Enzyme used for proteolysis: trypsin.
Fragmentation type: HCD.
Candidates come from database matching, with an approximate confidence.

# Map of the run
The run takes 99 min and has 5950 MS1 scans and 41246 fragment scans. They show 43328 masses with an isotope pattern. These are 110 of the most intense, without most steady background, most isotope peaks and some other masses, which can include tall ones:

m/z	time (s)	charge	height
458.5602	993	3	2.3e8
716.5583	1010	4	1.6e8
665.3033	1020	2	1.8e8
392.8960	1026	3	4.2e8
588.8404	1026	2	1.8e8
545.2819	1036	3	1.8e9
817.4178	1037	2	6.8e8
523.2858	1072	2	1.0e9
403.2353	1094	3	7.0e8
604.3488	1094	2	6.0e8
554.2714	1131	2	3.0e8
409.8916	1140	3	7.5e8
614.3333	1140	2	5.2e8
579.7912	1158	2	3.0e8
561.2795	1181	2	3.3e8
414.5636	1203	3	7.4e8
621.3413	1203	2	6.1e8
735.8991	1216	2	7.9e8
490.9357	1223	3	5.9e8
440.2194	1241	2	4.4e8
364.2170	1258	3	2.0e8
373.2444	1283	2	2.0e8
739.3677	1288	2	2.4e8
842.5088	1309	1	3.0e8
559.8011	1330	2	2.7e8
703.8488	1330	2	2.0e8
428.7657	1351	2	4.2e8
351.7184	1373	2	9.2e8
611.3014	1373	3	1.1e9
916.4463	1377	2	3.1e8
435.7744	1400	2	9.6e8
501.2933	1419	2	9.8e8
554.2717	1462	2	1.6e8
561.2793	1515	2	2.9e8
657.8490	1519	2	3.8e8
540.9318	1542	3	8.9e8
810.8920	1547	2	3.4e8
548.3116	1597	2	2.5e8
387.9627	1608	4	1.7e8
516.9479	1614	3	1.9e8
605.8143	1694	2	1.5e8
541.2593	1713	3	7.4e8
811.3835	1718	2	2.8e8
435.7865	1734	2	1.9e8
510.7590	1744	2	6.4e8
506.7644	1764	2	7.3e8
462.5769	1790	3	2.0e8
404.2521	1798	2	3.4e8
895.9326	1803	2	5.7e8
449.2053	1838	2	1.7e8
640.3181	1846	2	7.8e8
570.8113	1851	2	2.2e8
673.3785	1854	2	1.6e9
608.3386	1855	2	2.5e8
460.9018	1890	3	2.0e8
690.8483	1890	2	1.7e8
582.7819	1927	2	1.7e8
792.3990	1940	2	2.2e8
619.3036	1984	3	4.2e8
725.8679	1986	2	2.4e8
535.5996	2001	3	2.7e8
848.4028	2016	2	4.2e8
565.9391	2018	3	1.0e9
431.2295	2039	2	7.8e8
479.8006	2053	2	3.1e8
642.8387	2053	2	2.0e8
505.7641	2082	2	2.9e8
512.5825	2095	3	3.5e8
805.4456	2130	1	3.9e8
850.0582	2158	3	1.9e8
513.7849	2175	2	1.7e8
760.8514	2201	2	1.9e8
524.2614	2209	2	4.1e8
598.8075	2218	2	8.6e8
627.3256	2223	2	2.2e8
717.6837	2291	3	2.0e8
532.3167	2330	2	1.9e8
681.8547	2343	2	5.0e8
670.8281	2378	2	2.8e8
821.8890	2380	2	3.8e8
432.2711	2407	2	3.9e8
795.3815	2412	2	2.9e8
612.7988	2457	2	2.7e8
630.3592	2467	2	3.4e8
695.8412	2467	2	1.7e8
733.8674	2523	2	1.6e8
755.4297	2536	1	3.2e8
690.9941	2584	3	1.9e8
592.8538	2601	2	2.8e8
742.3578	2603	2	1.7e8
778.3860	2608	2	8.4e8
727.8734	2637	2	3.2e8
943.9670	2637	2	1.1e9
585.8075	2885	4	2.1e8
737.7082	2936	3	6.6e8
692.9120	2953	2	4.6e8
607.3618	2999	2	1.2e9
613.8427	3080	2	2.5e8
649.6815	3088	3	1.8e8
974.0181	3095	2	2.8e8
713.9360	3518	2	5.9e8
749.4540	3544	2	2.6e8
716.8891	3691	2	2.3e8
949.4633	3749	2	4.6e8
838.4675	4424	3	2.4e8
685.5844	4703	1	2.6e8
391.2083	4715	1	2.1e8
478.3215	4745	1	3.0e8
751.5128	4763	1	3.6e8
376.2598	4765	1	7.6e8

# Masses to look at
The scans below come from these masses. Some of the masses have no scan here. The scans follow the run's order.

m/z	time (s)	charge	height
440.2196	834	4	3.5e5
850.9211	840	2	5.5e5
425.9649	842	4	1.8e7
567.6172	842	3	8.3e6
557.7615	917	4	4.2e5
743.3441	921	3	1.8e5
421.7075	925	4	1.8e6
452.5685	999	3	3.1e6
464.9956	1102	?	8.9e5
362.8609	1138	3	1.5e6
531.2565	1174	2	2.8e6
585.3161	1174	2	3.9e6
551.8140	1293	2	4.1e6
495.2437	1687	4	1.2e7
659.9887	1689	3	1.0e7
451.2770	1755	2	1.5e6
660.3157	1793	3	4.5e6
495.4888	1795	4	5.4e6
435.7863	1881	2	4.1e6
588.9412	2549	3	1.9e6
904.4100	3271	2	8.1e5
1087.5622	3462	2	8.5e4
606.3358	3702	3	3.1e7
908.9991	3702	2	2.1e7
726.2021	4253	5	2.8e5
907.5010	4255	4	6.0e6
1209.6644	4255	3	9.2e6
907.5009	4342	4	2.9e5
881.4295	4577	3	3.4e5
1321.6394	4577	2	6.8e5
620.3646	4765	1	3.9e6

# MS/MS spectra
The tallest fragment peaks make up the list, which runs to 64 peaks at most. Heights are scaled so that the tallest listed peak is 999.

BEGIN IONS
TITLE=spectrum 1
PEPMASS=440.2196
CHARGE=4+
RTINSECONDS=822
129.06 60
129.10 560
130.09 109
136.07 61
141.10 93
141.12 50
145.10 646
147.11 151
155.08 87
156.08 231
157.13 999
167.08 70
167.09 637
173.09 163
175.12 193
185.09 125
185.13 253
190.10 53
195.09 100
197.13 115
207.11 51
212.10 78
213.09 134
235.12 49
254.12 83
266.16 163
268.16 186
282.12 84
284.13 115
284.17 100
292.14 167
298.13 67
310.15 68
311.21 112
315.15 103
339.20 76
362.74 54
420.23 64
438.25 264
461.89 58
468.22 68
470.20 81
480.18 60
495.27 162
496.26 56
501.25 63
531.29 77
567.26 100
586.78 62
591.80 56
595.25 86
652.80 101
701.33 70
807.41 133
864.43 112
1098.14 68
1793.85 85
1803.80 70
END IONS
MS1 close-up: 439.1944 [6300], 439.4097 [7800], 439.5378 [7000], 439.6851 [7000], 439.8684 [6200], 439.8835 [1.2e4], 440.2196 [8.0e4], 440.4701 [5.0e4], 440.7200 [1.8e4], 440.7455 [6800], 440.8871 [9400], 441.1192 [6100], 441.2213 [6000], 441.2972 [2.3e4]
Interpretation: ALTAPDTSH[+57.0215]PNGTPGHK - uncertain; else ALTAPDTSHPNGTPNHK - outside chance
Peaks accounted for (first sequence):
ion	m/z
y1-H2O	129.10
y1-NH3	130.09
y1	147.11
a2	157.13
b2	185.13
y2-H2O	266.16
b3-H2O	268.16
y2	284.17
internal-PGH	292.14
b4-H2O	339.20
y4-H2O	420.23
y4	438.25
y9 2+	501.25
y11-NH3 2+	586.78
internal-PDTSH[+57.0215]	595.25
y12 2+	652.80
y13 2+	701.33
y8	807.41

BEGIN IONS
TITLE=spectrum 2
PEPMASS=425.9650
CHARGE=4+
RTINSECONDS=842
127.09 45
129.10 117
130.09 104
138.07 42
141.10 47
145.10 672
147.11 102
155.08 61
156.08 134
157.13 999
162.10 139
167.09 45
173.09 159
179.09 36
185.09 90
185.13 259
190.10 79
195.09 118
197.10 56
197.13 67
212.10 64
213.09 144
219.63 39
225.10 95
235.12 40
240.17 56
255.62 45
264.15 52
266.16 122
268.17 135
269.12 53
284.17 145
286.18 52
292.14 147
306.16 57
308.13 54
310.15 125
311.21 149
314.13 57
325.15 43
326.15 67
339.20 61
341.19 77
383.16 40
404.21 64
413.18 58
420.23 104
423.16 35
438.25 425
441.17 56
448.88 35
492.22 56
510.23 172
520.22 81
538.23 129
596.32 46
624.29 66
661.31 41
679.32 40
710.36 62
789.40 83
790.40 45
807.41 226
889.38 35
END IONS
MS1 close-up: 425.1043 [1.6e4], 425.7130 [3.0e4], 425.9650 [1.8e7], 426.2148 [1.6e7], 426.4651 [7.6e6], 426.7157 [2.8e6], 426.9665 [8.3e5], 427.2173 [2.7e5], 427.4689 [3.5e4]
Interpretation: ALTAPDTSHPNGTPGHK - secure
Peaks accounted for:
ion	m/z
internal-PG-CO	127.09
y1-H2O	129.10
y1-NH3	130.09
internal-TA-CO	145.10
y1	147.11
internal-PG	155.08
a2	157.13
internal-GH-CO	167.09
internal-TA	173.09
internal-PD-CO	185.09
b2	185.13
internal-GH	195.09
internal-SH-CO	197.10
internal-PN	212.10
internal-PD	213.09
y4 2+	219.63
internal-SH	225.10
internal-HP	235.12
y2-H2O	266.16
b3-H2O	268.17
internal-PNG	269.12
y2	284.17
b3	286.18
internal-PGH	292.14
internal-TSH-H2O	308.13
internal-PDT	314.13
internal-TSH	326.15
b4-H2O	339.20
y3	341.19
y8 2+	404.21
y4-H2O	420.23
y4	438.25
internal-DTSH	441.17
y13 3+	448.88
internal-PDTSH	538.23
y6	596.32
y12 2+	624.29
y7	710.36
y8-H2O	789.40
y8	807.41

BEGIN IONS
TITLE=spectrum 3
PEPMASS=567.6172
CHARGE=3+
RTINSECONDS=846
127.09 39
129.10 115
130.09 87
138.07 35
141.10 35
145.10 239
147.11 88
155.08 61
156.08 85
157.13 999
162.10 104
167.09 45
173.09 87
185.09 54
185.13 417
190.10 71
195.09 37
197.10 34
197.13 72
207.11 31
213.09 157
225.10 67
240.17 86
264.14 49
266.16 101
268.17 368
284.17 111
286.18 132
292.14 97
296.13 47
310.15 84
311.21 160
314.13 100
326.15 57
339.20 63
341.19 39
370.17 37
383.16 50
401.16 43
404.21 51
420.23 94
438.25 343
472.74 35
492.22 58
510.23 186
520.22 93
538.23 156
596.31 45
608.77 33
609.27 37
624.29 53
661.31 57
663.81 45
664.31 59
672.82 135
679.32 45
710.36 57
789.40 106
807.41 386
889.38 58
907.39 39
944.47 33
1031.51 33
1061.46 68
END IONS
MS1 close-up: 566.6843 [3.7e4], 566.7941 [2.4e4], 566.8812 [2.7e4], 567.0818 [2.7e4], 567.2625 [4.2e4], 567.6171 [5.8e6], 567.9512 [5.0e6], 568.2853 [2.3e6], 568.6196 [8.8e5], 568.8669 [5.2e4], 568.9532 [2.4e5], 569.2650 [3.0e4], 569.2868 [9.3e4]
The same neutral mass as scan 2, in a different charge state and at about the same time. Recurring here: that scan's y2, y3, y4, y6, y7, y8, y8 2+ and y12 2+.
Interpretation: ALTAPDTSHPNGTPGHK - secure
Peaks accounted for:
ion	m/z
internal-PG-CO	127.09
y1-H2O	129.10
y1-NH3	130.09
internal-TA-CO	145.10
y1	147.11
internal-PG	155.08
a2	157.13
internal-GH-CO	167.09
internal-TA	173.09
internal-PD-CO	185.09
b2	185.13
internal-GH	195.09
internal-SH-CO	197.10
internal-PD	213.09
internal-SH	225.10
y2-H2O	266.16
b3-H2O	268.17
y2	284.17
b3	286.18
internal-PGH	292.14
internal-PDT-H2O	296.13
internal-PDT	314.13
internal-TSH	326.15
b4-H2O	339.20
y3	341.19
internal-PNGT	370.17
internal-PDTS	401.16
y8 2+	404.21
y4-H2O	420.23
y4	438.25
y9 2+	472.74
internal-PDTSH	538.23
y6	596.31
y12 2+	624.29
y13-H2O 2+	663.81
y13-NH3 2+	664.31
y13 2+	672.82
y7	710.36
y8-H2O	789.40
y8	807.41
y9	944.47
y10	1031.51

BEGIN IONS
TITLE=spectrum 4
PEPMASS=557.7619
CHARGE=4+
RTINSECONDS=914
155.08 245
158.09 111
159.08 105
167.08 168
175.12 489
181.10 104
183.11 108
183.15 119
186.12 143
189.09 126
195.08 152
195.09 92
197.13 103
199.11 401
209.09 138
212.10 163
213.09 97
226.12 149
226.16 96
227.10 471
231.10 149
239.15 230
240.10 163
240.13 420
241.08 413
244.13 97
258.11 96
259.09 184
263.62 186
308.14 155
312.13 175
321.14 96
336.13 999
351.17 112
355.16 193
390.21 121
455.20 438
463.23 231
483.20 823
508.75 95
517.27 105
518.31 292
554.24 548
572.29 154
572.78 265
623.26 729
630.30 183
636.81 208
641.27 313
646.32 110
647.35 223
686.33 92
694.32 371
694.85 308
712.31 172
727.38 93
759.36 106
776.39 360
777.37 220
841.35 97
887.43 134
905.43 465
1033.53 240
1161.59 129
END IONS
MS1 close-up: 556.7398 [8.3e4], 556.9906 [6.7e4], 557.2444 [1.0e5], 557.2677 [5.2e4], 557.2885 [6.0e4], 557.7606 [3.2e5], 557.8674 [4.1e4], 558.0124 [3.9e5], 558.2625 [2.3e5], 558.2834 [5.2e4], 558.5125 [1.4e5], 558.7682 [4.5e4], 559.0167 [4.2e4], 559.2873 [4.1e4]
Interpretation: [-17.0265]-QSHFASAEPEQKEEESQRK - secure
Peaks accounted for:
ion	m/z
internal-AS	159.08
internal-EP-CO	199.11
internal-EP-H2O	209.09
internal-EP	227.10
internal-EE-CO	231.10
internal-EQ-H2O	240.10
internal-EE-H2O	241.08
internal-EQ	258.11
internal-EE	259.09
a3	308.14
b6-H2O 2+	312.13
b6 2+	321.14
b3	336.13
internal-PEQ	355.16
a4	455.20
y11 3+	463.23
b4	483.20
y8-NH3 2+	508.75
y8 2+	517.27
y4	518.31
b5	554.24
y9-H2O 2+	572.29
y9-NH3 2+	572.78
b6-H2O	623.26
y10-H2O 2+	636.81
b6	641.27
y5	647.35
b7	712.31
y6-NH3	759.36
y6	776.39
b8	841.35
y7-H2O	887.43
y7	905.43
y8	1033.53
y9	1161.59

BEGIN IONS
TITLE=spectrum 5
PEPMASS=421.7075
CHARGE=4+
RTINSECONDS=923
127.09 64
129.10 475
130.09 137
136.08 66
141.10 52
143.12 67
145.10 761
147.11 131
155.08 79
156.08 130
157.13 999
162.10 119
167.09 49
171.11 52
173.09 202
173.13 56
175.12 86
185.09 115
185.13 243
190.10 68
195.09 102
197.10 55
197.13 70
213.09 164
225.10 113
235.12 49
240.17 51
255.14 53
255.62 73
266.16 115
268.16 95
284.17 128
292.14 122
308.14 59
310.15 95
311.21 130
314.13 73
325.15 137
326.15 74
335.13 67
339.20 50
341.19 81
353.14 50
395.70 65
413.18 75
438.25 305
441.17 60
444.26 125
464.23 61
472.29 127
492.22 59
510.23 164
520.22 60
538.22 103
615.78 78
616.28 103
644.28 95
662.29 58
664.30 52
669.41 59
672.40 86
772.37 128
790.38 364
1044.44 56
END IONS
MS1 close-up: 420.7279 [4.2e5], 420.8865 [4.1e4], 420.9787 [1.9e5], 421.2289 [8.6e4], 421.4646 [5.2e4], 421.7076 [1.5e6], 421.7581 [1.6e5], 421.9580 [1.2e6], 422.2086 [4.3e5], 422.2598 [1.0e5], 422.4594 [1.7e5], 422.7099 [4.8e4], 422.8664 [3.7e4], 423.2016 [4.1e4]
Compared with scan 3, this peptide measures about 17.03 Da lighter. Shared peaks include that scan's b2, y1, y2, y3 and y4. Shifted by that mass, divided by the ion's charge: that scan's y8 to 790.38, y8 2+ to 395.70, y9 2+ to 464.23, y12 2+ to 615.78, y13 2+ to 664.30.
Interpretation: ALTAPDTSHPN[-17.0265]GTPGHK - favoured
Peaks accounted for:
ion	m/z
y1-H2O	129.10
y1-NH3	130.09
y1	147.11
a2	157.13
b2	185.13
y2-H2O	266.16
b3-H2O	268.16
y2	284.17
internal-PGH	292.14
internal-TSH-H2O	308.14
internal-PDT	314.13
internal-TSH	326.15
b4-H2O	339.20
y3	341.19
internal-PN[-17.0265]GT	353.14
y8 2+	395.70
y4	438.25
internal-DTSH	441.17
y9 2+	464.23
internal-PDTSH	538.22
y12 2+	615.78
y12 2+ isotope	616.28
y13 2+	664.30
y8-H2O	772.37
y8	790.38

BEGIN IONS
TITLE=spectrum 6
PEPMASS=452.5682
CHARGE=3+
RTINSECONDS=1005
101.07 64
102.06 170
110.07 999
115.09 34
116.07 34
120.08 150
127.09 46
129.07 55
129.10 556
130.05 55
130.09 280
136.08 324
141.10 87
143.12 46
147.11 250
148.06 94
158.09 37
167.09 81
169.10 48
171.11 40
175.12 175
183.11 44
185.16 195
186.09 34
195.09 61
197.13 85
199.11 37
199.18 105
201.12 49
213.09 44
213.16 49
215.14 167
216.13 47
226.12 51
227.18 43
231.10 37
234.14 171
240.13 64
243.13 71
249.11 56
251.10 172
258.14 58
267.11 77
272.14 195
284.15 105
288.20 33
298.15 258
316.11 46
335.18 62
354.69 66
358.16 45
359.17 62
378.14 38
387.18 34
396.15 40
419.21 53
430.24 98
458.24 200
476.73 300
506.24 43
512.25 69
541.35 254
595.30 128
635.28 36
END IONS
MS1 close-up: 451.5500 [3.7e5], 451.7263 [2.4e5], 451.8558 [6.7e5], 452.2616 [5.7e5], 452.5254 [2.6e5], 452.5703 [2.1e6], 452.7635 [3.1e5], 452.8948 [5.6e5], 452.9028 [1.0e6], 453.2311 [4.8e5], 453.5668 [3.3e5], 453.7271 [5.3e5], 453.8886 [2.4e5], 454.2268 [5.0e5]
Interpretation: RN[+0.9840]SVHLEDAVSK - probable
Peaks accounted for:
ion	m/z
imm(E)	102.06
imm(H)	110.07
y1-H2O	129.10
y1-NH3	130.09
internal-AV-CO	143.12
y1	147.11
internal-AV	171.11
internal-LE-CO	215.14
y2-H2O	216.13
y2	234.14
internal-AVS-H2O	240.13
internal-LE	243.13
internal-AVS	258.14
b2	272.14
b5 2+	298.15
internal-EDA	316.11
b6 2+	354.69
internal-LED	358.16
b3	359.17
b7 2+	419.21
a4	430.24
b4	458.24
b8 2+	476.73
b9 2+	512.25
b5	595.30

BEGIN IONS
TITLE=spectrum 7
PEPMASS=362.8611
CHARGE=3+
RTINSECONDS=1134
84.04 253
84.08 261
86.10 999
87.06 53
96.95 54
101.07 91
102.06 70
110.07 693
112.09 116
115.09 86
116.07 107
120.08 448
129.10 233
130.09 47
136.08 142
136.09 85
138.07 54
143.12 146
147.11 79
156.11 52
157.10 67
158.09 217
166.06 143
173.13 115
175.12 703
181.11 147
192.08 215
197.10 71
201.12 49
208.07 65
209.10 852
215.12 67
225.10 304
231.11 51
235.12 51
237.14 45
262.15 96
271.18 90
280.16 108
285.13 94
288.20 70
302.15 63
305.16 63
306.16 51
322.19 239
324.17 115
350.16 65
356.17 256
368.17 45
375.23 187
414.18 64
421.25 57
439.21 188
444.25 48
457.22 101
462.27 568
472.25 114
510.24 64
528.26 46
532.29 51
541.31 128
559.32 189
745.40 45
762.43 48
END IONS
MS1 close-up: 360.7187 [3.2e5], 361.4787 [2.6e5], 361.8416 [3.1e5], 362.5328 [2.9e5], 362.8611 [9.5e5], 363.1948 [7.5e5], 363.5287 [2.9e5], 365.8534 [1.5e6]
Interpretation: AHFTAPSSLR - secure
Peaks accounted for:
ion	m/z
imm(L/I)	86.10
imm(H)	110.07
imm(R-NH3)	112.09
imm(F)	120.08
y1-NH3	158.09
internal-SL-CO	173.13
y1	175.12
a2	181.11
internal-SL	201.12
b2	209.10
y2-NH3	271.18
y5 2+	280.16
internal-HF	285.13
y2	288.20
b3	356.17
y3	375.23
b4-H2O	439.21
y4-H2O	444.25
b4	457.22
y4	462.27
b5-H2O	510.24
b5	528.26
y5-H2O	541.31
y5	559.32

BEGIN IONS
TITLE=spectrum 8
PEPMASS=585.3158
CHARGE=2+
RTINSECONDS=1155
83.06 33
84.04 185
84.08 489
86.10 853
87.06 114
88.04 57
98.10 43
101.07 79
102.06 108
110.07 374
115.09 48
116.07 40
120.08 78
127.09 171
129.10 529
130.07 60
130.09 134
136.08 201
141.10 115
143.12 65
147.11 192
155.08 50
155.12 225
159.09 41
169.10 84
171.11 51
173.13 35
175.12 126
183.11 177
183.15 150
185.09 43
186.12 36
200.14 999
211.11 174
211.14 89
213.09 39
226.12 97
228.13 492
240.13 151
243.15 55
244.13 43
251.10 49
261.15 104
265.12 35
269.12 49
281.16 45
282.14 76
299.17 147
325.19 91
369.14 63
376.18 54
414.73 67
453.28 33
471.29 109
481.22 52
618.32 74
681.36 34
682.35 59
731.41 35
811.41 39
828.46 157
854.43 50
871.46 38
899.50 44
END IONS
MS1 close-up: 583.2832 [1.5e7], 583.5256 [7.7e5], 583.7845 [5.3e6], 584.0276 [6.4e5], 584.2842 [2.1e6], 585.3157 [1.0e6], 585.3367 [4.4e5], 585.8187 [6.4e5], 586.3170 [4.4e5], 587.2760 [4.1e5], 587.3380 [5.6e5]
Interpretation: unknown

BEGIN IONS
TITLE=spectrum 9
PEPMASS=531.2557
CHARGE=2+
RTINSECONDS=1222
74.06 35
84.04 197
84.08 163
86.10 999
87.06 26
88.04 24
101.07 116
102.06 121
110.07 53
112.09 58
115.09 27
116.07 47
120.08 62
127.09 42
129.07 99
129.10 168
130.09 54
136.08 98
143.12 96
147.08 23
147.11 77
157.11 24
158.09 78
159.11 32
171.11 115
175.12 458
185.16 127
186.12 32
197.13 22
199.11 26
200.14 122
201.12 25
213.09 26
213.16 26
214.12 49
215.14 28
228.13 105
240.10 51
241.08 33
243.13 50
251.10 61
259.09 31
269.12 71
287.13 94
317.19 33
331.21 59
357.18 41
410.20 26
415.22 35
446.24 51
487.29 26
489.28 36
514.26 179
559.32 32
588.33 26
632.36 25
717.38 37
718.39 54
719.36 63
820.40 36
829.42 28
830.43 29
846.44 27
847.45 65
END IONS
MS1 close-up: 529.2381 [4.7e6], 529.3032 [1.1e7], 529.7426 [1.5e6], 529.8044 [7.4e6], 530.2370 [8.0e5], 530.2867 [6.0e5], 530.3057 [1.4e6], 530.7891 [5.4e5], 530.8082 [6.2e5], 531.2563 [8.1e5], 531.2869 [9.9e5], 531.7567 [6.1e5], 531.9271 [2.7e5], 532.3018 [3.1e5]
Interpretation: GSPTC[+57.0215]LDVGR - secure
Peaks accounted for:
ion	m/z
imm(T)	74.06
imm(L/I)	86.10
imm(D)	88.04
imm(R-NH3)	112.09
y1-H2O	157.11
y1-NH3	158.09
y1	175.12
a3	214.12
y3	331.21
y4	446.24
y5	559.32
y6	719.36
y7	820.40

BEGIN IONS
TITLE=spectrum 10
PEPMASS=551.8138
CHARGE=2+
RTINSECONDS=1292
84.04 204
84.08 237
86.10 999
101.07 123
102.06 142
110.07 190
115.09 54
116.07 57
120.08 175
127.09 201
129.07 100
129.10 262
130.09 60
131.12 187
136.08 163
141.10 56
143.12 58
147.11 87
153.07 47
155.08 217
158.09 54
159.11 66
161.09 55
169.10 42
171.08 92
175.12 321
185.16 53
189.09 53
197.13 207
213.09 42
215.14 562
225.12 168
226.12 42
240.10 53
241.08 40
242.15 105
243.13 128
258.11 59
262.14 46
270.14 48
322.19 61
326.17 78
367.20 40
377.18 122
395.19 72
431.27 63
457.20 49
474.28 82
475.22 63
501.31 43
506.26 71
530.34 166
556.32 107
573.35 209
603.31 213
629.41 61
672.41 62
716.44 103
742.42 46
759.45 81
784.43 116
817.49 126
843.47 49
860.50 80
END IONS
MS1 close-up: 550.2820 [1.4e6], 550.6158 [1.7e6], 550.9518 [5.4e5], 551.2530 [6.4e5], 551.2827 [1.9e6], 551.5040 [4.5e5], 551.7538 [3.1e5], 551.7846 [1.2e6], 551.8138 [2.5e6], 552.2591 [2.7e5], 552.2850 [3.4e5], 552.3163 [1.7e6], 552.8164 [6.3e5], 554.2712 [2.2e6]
Interpretation: ELTSVVQK[+43.0058]R - probable
Peaks accounted for:
ion	m/z
imm(E-H2O)	84.04
imm(L/I)	86.10
imm(Q)	101.07
a1	102.06
y1-NH3	158.09
y1	175.12
a2	215.14
b2-H2O	225.12
b2	243.13
b3-H2O	326.17
y3	474.28
y4-NH3	556.32
y4	573.35
y5	672.41
y6-NH3	742.42
y6	759.45
y7-NH3	843.47
y7	860.50

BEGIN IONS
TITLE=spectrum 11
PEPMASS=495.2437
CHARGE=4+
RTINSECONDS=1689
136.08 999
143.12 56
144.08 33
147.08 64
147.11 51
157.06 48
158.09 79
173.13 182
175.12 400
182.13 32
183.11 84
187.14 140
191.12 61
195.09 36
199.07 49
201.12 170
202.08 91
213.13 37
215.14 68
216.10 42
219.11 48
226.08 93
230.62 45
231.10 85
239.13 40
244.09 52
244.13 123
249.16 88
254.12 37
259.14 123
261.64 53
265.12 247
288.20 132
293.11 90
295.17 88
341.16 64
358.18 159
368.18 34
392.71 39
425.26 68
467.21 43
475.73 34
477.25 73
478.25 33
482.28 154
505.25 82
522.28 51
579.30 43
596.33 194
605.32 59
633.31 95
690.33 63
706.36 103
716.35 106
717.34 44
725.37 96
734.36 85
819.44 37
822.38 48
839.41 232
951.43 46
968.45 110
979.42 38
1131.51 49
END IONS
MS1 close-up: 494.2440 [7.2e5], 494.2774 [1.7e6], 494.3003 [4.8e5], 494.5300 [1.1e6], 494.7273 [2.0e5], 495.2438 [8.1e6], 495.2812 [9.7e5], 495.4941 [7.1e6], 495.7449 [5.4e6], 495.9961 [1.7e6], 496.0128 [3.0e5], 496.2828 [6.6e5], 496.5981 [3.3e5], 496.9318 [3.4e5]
Interpretation: SNRFQTLYENENGHIR - secure
Peaks accounted for:
ion	m/z
imm(Y)	136.08
y1-NH3	158.09
y1	175.12
internal-TL-CO	187.14
internal-GH	195.09
b2	202.08
y3 2+	213.13
internal-TL	215.14
internal-EN-CO	216.10
internal-EN-H2O	226.08
internal-EN	244.09
internal-YE-CO	265.12
y2	288.20
internal-YE	293.11
b3-NH3	341.16
b3	358.18
y3	425.26
y8-H2O 2+	475.73
a4	477.25
y4	482.28
b4	505.25
y5-NH3	579.30
y5	596.33
a5	605.32
b5	633.31
a6	706.36
b6-H2O	716.35
y6	725.37
b6	734.36
y7-NH3	822.38
y7	839.41
y8-NH3	951.43
y8	968.45
y9	1131.51

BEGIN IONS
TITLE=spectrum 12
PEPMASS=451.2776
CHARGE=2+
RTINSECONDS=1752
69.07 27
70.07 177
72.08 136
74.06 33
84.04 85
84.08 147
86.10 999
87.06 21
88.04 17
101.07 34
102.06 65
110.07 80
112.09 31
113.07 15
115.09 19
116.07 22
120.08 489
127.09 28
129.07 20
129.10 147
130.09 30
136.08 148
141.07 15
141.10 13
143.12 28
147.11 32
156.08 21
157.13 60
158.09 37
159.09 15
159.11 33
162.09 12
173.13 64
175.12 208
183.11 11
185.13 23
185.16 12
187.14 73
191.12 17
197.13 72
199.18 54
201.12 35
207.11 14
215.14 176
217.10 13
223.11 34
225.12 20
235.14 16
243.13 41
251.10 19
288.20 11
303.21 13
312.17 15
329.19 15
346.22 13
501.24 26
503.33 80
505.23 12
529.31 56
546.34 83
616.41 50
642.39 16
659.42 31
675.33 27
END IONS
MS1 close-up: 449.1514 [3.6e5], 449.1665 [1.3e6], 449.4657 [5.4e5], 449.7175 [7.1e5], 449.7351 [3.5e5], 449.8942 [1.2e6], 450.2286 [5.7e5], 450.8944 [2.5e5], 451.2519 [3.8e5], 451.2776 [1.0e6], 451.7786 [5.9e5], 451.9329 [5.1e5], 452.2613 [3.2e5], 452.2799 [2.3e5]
Interpretation: ELISLK[+43.0058]R - uncertain
Peaks accounted for:
ion	m/z
imm(E-H2O)	84.04
imm(L/I)	86.10
a1	102.06
imm(R-NH3)	112.09
y1-NH3	158.09
internal-IS-CO	173.13
y1	175.12
internal-IS-H2O	183.11
internal-IS	201.12
a2	215.14
b2-H2O	225.12
b2	243.13
y2-NH3	329.19
y2	346.22
y4-NH3	529.31
y4	546.34
y5-NH3	642.39
y5	659.42

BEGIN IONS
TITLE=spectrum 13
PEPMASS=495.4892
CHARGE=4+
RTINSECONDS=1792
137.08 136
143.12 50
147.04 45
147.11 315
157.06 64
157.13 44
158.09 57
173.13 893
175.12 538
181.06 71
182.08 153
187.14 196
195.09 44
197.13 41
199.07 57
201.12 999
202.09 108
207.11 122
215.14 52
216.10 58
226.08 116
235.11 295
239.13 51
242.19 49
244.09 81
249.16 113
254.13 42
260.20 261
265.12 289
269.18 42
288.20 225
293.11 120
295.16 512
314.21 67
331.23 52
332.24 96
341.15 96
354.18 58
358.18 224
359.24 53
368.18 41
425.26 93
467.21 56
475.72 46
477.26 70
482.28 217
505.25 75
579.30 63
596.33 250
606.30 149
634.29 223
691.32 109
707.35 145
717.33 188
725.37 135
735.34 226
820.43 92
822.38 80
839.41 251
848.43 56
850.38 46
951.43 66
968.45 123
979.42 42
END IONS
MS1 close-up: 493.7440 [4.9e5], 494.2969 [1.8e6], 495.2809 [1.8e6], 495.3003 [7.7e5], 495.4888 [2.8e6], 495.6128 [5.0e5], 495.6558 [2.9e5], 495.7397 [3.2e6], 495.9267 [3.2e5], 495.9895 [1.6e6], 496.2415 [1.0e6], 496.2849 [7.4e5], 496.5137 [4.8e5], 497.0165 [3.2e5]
Against scan 11, the neutral mass is about 0.98 Da heavier. Recurring here: scan 11's y1, y2, y3, y4, y5, y6, y7 and y8. Shifted by that mass: that scan's b5 to 634.29, b6 to 735.34.
Interpretation: SNRFQ[+0.9840]TLYENENGHIR - probable
Peaks accounted for:
ion	m/z
y1-NH3	158.09
y1	175.12
b2	202.09
y2	288.20
b3-NH3	341.15
y6-H2O 2+	354.18
b3	358.18
b6 2+	368.18
y3	425.26
y8-H2O 2+	475.72
a4	477.26
y4	482.28
b4	505.25
y5-NH3	579.30
y5	596.33
a5	606.30
b5	634.29
a6	707.35
b6-H2O	717.33
y6	725.37
b6	735.34
a7	820.43
y7-NH3	822.38
y7	839.41
b7	848.43
y8-NH3	951.43
y8	968.45

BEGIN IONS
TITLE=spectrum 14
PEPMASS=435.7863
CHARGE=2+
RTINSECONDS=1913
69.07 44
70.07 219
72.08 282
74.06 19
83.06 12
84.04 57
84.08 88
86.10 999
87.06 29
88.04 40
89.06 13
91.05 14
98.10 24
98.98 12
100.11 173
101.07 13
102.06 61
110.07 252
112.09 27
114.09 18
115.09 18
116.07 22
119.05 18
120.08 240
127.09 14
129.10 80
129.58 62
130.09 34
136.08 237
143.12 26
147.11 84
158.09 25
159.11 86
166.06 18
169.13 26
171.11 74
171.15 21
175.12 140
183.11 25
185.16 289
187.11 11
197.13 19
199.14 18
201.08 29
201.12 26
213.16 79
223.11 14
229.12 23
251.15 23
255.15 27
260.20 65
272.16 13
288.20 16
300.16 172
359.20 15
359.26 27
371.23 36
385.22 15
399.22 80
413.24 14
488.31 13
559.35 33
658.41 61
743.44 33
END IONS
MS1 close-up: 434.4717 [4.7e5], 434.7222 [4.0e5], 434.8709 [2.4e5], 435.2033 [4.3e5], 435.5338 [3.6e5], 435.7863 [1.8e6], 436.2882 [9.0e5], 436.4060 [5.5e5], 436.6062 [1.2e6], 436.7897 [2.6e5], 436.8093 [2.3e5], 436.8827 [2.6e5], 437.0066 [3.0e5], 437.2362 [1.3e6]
Interpretation: IVVAEVIK - secure
Peaks accounted for:
ion	m/z
imm(V)	72.08
imm(E-H2O)	84.04
imm(K-NH3)	84.08
imm(L/I)	86.10
imm(E)	102.06
y1-H2O	129.10
y1-NH3	130.09
internal-VA-CO	143.12
y1	147.11
internal-VA	171.11
internal-VV-CO	171.15
a2	185.16
internal-VV	199.14
internal-EV-CO	201.12
b2	213.16
internal-EV	229.12
y2	260.20
internal-VAE	300.16
y3	359.26
internal-VVAE	399.22
internal-AEVI	413.24
y4	488.31
y5	559.35
y6	658.41

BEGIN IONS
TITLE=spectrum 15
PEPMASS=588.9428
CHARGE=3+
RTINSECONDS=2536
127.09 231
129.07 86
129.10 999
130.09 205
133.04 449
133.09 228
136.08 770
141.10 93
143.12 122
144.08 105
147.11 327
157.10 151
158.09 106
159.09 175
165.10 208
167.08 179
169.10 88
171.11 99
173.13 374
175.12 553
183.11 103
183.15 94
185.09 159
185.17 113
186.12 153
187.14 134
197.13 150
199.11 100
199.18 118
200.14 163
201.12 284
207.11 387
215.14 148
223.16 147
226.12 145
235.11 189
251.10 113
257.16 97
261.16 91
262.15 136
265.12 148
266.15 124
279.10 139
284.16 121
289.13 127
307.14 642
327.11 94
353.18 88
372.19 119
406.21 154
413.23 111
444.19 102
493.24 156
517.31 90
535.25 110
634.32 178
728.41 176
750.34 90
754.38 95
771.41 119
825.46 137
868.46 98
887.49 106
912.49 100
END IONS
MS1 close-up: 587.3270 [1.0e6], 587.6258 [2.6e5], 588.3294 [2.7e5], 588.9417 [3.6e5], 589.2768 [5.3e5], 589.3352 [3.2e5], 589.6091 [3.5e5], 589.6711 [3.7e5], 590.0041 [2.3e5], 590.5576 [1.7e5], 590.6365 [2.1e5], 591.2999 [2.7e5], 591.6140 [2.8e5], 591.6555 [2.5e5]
Interpretation: AGKDYVFSFC[+57.0215]PSVC[+57.0215]K - secure
Peaks accounted for:
ion	m/z
b2	129.07
y1-H2O	129.10
y1-NH3	130.09
imm(C(cam))	133.04
imm(Y)	136.08
y1	147.11
b3	257.16
internal-PSV-H2O	266.15
internal-PSV	284.16
y2-H2O	289.13
y2	307.14
b4	372.19
y3	406.21
internal-C[+57.0215]PSV	444.19
y4	493.24
b5	535.25
b6	634.32

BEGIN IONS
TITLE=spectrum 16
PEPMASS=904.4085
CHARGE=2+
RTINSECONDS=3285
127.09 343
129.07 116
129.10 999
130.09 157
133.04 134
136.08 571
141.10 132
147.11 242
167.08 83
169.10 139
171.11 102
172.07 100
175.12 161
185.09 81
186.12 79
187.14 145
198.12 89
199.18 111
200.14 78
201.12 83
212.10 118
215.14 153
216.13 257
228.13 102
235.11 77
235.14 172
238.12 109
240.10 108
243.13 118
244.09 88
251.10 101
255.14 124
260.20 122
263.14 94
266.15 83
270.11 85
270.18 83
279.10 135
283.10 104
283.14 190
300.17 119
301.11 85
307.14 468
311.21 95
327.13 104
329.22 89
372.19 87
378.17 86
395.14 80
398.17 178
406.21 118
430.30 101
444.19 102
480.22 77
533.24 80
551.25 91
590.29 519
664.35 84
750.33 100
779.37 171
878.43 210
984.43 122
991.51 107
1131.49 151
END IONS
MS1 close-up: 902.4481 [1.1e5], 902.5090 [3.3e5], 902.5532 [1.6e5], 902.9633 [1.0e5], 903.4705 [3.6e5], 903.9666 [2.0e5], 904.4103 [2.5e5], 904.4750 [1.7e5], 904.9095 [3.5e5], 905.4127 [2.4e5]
Interpretation: [+43.0058]-AGKDYVFSFC[+57.0215]PSVC[+57.0215]K - uncertain; else AGK[+43.0058]DYVFSFC[+57.0215]PSVC[+57.0215]K - uncertain
Peaks accounted for (first sequence):
ion	m/z
y1-H2O	129.10
y1-NH3	130.09
imm(C(cam))	133.04
imm(Y)	136.08
y1	147.11
b2	172.07
b3-NH3	283.14
b3	300.17
y2	307.14
internal-DYV	378.17
internal-SFC[+57.0215]	395.14
b4-NH3	398.17
y3	406.21
internal-C[+57.0215]PSV	444.19
y5	590.29
y6	750.33
y8	984.43
y9	1131.49

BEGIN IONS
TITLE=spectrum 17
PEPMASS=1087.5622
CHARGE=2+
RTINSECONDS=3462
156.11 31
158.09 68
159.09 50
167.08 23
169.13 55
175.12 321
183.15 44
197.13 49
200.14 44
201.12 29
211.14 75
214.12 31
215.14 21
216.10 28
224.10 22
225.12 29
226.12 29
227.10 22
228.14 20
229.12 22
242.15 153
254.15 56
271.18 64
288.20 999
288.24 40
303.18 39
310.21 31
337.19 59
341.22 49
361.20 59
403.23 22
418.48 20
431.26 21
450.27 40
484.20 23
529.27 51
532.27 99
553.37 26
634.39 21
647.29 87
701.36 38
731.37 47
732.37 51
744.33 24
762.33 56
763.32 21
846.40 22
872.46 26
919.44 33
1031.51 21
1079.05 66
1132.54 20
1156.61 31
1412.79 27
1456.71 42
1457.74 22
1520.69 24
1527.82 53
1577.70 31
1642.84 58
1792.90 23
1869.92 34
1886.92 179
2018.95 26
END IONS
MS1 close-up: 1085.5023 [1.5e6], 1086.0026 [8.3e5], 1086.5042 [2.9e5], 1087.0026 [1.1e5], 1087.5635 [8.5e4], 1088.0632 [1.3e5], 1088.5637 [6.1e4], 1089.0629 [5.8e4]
Interpretation: LPVGTIAYLVNRDDDEDLR - probable
Peaks accounted for:
ion	m/z
y1-NH3	158.09
internal-PV-CO	169.13
y1	175.12
a2	183.15
internal-PV	197.13
internal-DL-CO	201.12
b2	211.14
internal-VN	214.12
internal-TI	215.14
internal-DL	229.12
internal-PVG	254.15
y2-NH3	271.18
y2	288.20
b3	310.21
y3	403.23
b5-H2O	450.27
y4	532.27
b7-H2O	634.39
y5	647.29
y6	762.33
precursor-NH3 2+	1079.05
b13	1412.79
b14	1527.82
b15	1642.84
b17	1886.92

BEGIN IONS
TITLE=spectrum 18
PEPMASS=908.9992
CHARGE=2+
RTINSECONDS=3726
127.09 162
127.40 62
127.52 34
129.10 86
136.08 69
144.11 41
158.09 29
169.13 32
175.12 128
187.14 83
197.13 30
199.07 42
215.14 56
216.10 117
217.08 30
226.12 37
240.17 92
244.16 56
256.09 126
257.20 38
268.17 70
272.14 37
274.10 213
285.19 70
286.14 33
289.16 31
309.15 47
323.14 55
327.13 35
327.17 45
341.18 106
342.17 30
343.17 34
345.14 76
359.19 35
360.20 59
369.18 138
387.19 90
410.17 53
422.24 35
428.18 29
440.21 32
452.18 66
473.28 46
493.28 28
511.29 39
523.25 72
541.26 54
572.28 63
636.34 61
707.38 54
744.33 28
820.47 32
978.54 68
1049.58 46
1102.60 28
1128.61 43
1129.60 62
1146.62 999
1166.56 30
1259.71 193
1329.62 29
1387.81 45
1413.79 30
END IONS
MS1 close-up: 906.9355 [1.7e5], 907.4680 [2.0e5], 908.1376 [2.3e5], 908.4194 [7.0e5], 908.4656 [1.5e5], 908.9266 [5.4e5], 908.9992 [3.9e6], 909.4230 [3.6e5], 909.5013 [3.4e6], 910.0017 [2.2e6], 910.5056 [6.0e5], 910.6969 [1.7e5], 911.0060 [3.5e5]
Interpretation: GDTIK[+43.0058]LPAGTIAYLANR - probable
Peaks accounted for:
ion	m/z
imm(Y)	136.08
y1-NH3	158.09
y1	175.12
internal-TI-CO	187.14
internal-TI-H2O	197.13
internal-DT-H2O	199.07
internal-TI	215.14
internal-DT	217.08
internal-PAG	226.12
b3-H2O	256.09
internal-IK[+43.0058]-CO	257.20
y2-NH3	272.14
b3	274.10
internal-IK[+43.0058]	285.19
y2	289.16
internal-PAGT	327.17
a4	359.19
y3	360.20
b4-H2O	369.18
b4	387.19
y4	473.28
internal-PAGTIA	511.29
b5-NH3	541.26
y5	636.34
y6	707.38
y7	820.47
y9	978.54
y10	1049.58
y11-H2O	1128.61
y11-NH3	1129.60
y11	1146.62
y12	1259.71
y13-NH3	1413.79

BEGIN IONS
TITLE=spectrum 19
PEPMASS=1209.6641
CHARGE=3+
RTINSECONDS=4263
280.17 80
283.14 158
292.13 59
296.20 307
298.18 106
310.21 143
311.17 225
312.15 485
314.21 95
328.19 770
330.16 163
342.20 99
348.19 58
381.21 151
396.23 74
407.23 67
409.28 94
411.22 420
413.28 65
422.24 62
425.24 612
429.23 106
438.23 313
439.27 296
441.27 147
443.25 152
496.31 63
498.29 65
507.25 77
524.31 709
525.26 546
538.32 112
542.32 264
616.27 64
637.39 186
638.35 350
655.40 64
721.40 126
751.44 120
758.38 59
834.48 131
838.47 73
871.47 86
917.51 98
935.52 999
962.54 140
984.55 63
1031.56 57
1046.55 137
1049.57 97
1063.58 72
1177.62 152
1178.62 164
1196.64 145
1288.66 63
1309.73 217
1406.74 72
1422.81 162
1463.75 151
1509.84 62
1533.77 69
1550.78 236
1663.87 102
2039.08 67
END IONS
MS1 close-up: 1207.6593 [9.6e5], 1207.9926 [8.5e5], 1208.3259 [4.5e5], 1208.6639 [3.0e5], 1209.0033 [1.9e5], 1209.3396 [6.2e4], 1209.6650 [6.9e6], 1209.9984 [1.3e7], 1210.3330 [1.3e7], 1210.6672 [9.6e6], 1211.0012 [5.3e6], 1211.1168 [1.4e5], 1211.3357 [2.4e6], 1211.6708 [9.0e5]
Interpretation: VLDLTIPVNKPGQLQSFLLSGTQNQPSLLSGFSK - secure
Peaks accounted for:
ion	m/z
internal-PSL-H2O	280.17
internal-PGQ	283.14
internal-SGF	292.13
internal-LLS-H2O	296.20
internal-PSL	298.18
internal-IPV	310.21
internal-PVN	311.17
internal-DLT-H2O	312.15
internal-LLS	314.21
b3	328.19
internal-DLT	330.16
internal-LDL	342.20
internal-SFL	348.19
y3	381.21
internal-PGQL	396.23
y8-NH3 2+	411.22
y4	438.23
b4	441.27
internal-LDLT	443.25
internal-PSLLS	498.29
y5-H2O	507.25
b5-H2O	524.31
b10-H2O 2+	538.32
b5	542.32
b6-H2O	637.39
y6	638.35
b6	655.40
y7	751.44
y8	838.47
y9-H2O	917.51
y9	935.52
y10-NH3	1046.55
y10	1063.58
y11	1177.62
y11 isotope	1178.62
y12-NH3	1288.66
y14	1463.75
y15-NH3	1533.77
y15	1550.78
y16	1663.87

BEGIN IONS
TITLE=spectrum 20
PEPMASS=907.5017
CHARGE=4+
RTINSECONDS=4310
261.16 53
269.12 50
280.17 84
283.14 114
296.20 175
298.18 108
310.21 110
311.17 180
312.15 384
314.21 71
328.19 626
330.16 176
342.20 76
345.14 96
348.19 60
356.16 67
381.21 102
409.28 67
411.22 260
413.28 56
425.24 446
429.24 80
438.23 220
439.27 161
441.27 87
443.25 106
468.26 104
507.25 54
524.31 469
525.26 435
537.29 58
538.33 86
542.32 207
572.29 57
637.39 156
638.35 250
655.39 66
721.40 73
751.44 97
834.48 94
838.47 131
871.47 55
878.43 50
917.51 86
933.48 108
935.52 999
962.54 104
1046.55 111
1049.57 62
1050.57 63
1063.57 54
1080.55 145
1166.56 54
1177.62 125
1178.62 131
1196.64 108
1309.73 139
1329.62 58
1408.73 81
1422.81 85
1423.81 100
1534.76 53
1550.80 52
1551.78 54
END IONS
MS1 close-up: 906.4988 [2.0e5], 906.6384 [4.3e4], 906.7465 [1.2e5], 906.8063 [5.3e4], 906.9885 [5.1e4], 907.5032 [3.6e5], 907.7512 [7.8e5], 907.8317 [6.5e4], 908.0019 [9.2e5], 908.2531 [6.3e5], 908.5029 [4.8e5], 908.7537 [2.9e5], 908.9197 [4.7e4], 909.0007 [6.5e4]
The same neutral mass as scan 19, at another charge. Shared peaks include that scan's y4, y6, y7, y8, y9, y10, y11 and y15.
Interpretation: VLDLTIPVNKPGQLQSFLLSGTQNQPSLLSGFSK - probable
Peaks accounted for:
ion	m/z
internal-FL	261.16
internal-PSL-H2O	280.17
internal-PGQ	283.14
internal-LLS-H2O	296.20
internal-PSL	298.18
internal-IPV	310.21
internal-PVN	311.17
internal-DLT-H2O	312.15
internal-LLS	314.21
b3	328.19
internal-DLT	330.16
internal-LDL	342.20
internal-SFL	348.19
y3	381.21
y8-NH3 2+	411.22
y4	438.23
b4	441.27
internal-LDLT	443.25
y9 2+	468.26
y5-H2O	507.25
b5-H2O	524.31
y5	525.26
b10-H2O 2+	538.33
b5	542.32
b6-H2O	637.39
y6	638.35
b6	655.39
y7	751.44
y8	838.47
y9-H2O	917.51
y9	935.52
y10-NH3	1046.55
y10	1063.57
y11	1177.62
y11 isotope	1178.62
y15	1550.80

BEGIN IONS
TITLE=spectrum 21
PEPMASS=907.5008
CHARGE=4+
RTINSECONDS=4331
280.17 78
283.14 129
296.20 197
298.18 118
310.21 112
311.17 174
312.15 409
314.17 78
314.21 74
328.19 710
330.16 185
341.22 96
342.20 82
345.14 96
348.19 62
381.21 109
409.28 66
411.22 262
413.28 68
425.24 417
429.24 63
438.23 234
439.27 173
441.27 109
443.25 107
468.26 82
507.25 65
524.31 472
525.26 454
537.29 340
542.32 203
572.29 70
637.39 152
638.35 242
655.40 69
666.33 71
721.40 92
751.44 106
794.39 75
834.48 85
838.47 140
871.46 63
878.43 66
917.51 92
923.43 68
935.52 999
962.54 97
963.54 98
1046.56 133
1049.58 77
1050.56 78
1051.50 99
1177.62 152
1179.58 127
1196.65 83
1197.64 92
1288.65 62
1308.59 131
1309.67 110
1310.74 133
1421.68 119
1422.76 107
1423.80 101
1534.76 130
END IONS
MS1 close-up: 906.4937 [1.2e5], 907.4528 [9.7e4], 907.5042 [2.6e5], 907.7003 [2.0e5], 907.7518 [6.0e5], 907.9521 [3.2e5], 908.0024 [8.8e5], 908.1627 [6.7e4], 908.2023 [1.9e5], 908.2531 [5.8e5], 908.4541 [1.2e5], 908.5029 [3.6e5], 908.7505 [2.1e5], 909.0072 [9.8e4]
The same precursor as scan 20 and at about the same time. Shared peaks include scan 20's y3, y4, y6, y7, y8, y9, y9 2+ and y11.
Interpretation: VLDLTIPVNKPGQLQSFLLSGTQNQPSLLSGFSK - probable
Peaks accounted for:
ion	m/z
internal-PSL-H2O	280.17
internal-PGQ	283.14
internal-LLS-H2O	296.20
internal-PSL	298.18
internal-IPV	310.21
internal-PVN	311.17
internal-DLT-H2O	312.15
internal-LLS	314.21
b3	328.19
internal-DLT	330.16
internal-LDL	342.20
internal-SFL	348.19
y3	381.21
y8-NH3 2+	411.22
y4	438.23
b4	441.27
internal-LDLT	443.25
y9 2+	468.26
b5-H2O	524.31
b5	542.32
b6-H2O	637.39
y6	638.35
b6	655.40
y7	751.44
y8	838.47
y9-H2O	917.51
y9	935.52
y10-NH3	1046.56
y11	1177.62
y12-NH3	1288.65

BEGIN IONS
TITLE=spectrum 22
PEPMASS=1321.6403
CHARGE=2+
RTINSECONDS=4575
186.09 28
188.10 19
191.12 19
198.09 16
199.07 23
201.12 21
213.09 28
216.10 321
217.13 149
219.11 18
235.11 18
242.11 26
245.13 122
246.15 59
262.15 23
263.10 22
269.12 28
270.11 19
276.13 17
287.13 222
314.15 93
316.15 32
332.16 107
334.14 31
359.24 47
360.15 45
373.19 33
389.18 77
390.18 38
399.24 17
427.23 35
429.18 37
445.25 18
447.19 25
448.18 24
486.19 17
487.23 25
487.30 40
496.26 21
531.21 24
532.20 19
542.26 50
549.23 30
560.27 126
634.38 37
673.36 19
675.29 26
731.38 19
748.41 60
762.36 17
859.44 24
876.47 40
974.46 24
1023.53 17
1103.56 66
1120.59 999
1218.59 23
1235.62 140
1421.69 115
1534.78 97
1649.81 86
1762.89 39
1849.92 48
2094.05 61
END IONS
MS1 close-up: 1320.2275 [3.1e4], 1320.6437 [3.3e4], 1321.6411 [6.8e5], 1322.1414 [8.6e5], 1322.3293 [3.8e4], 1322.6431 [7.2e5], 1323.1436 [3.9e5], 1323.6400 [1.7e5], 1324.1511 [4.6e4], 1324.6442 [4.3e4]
Interpretation: TNAFDPFSLDLWDPFQNFQLAR - secure
Peaks accounted for:
ion	m/z
internal-NA	186.09
a2	188.10
internal-AF-CO	191.12
b2-H2O	198.09
b2-NH3	199.07
internal-SL	201.12
internal-DP	213.09
b2	216.10
internal-PF-CO	217.13
internal-AF	219.11
internal-FS	235.11
internal-PF	245.13
y2	246.15
internal-FD	263.10
b3-H2O	269.12
b3-NH3	270.11
internal-FQ	276.13
b3	287.13
internal-PFS-H2O	314.15
internal-PFS	332.16
internal-AFD	334.14
y3	359.24
internal-FDP	360.15
internal-PFQ	373.19
internal-FQN	390.18
internal-DPFS	447.19
internal-NAFD	448.18
internal-PFQN	487.23
y4	487.30
b5-H2O	531.21
b5-NH3	532.20
b5	549.23
internal-PFSLD	560.27
internal-PFSLDL	673.36
y6-NH3	731.38
y6	748.41
internal-PFQNFQ	762.36
y7-NH3	859.44
y7	876.47
y8	1023.53
y9-NH3	1103.56
y9	1120.59
y10-NH3	1218.59
y10	1235.62
y11	1421.69
y12	1534.78
y13	1649.81
y14	1762.89
y15	1849.92
y17	2094.05

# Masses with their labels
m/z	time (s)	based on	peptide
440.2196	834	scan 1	ALTAPDTSH[+57.0215]PNGTPGHK (uncertain)
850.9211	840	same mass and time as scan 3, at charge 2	ALTAPDTSHPNGTPGHK
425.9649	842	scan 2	ALTAPDTSHPNGTPGHK
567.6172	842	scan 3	ALTAPDTSHPNGTPGHK
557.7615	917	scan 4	[-17.0265]-QSHFASAEPEQKEEESQRK
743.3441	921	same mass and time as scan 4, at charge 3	[-17.0265]-QSHFASAEPEQKEEESQRK
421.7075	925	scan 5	ALTAPDTSHPN[-17.0265]GTPGHK (uncertain)
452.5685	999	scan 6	RN[+0.9840]SVHLEDAVSK
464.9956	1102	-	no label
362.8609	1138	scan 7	AHFTAPSSLR
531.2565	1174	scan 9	GSPTC[+57.0215]LDVGR
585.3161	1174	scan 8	no label
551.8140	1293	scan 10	ELTSVVQK[+43.0058]R
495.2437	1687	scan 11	SNRFQTLYENENGHIR
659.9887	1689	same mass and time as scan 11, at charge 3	SNRFQTLYENENGHIR
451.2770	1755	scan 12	ELISLK[+43.0058]R (uncertain)
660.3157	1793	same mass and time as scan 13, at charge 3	SNRFQ[+0.9840]TLYENENGHIR
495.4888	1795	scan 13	SNRFQ[+0.9840]TLYENENGHIR
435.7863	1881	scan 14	IVVAEVIK
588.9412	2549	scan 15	AGKDYVFSFC[+57.0215]PSVC[+57.0215]K
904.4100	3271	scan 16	[+43.0058]-AGKDYVFSFC[+57.0215]PSVC[+57.0215]K (site uncertain)
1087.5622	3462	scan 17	LPVGTIAYLVNRDDDEDLR
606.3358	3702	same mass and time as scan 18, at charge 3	GDTIK[+43.0058]LPAGTIAYLANR
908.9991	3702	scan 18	GDTIK[+43.0058]LPAGTIAYLANR
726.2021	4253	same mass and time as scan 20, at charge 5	VLDLTIPVNKPGQLQSFLLSGTQNQPSLLSGFSK
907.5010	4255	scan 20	VLDLTIPVNKPGQLQSFLLSGTQNQPSLLSGFSK
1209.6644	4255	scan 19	VLDLTIPVNKPGQLQSFLLSGTQNQPSLLSGFSK
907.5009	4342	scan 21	VLDLTIPVNKPGQLQSFLLSGTQNQPSLLSGFSK
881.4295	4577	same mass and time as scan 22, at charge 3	TNAFDPFSLDLWDPFQNFQLAR
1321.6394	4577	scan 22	TNAFDPFSLDLWDPFQNFQLAR
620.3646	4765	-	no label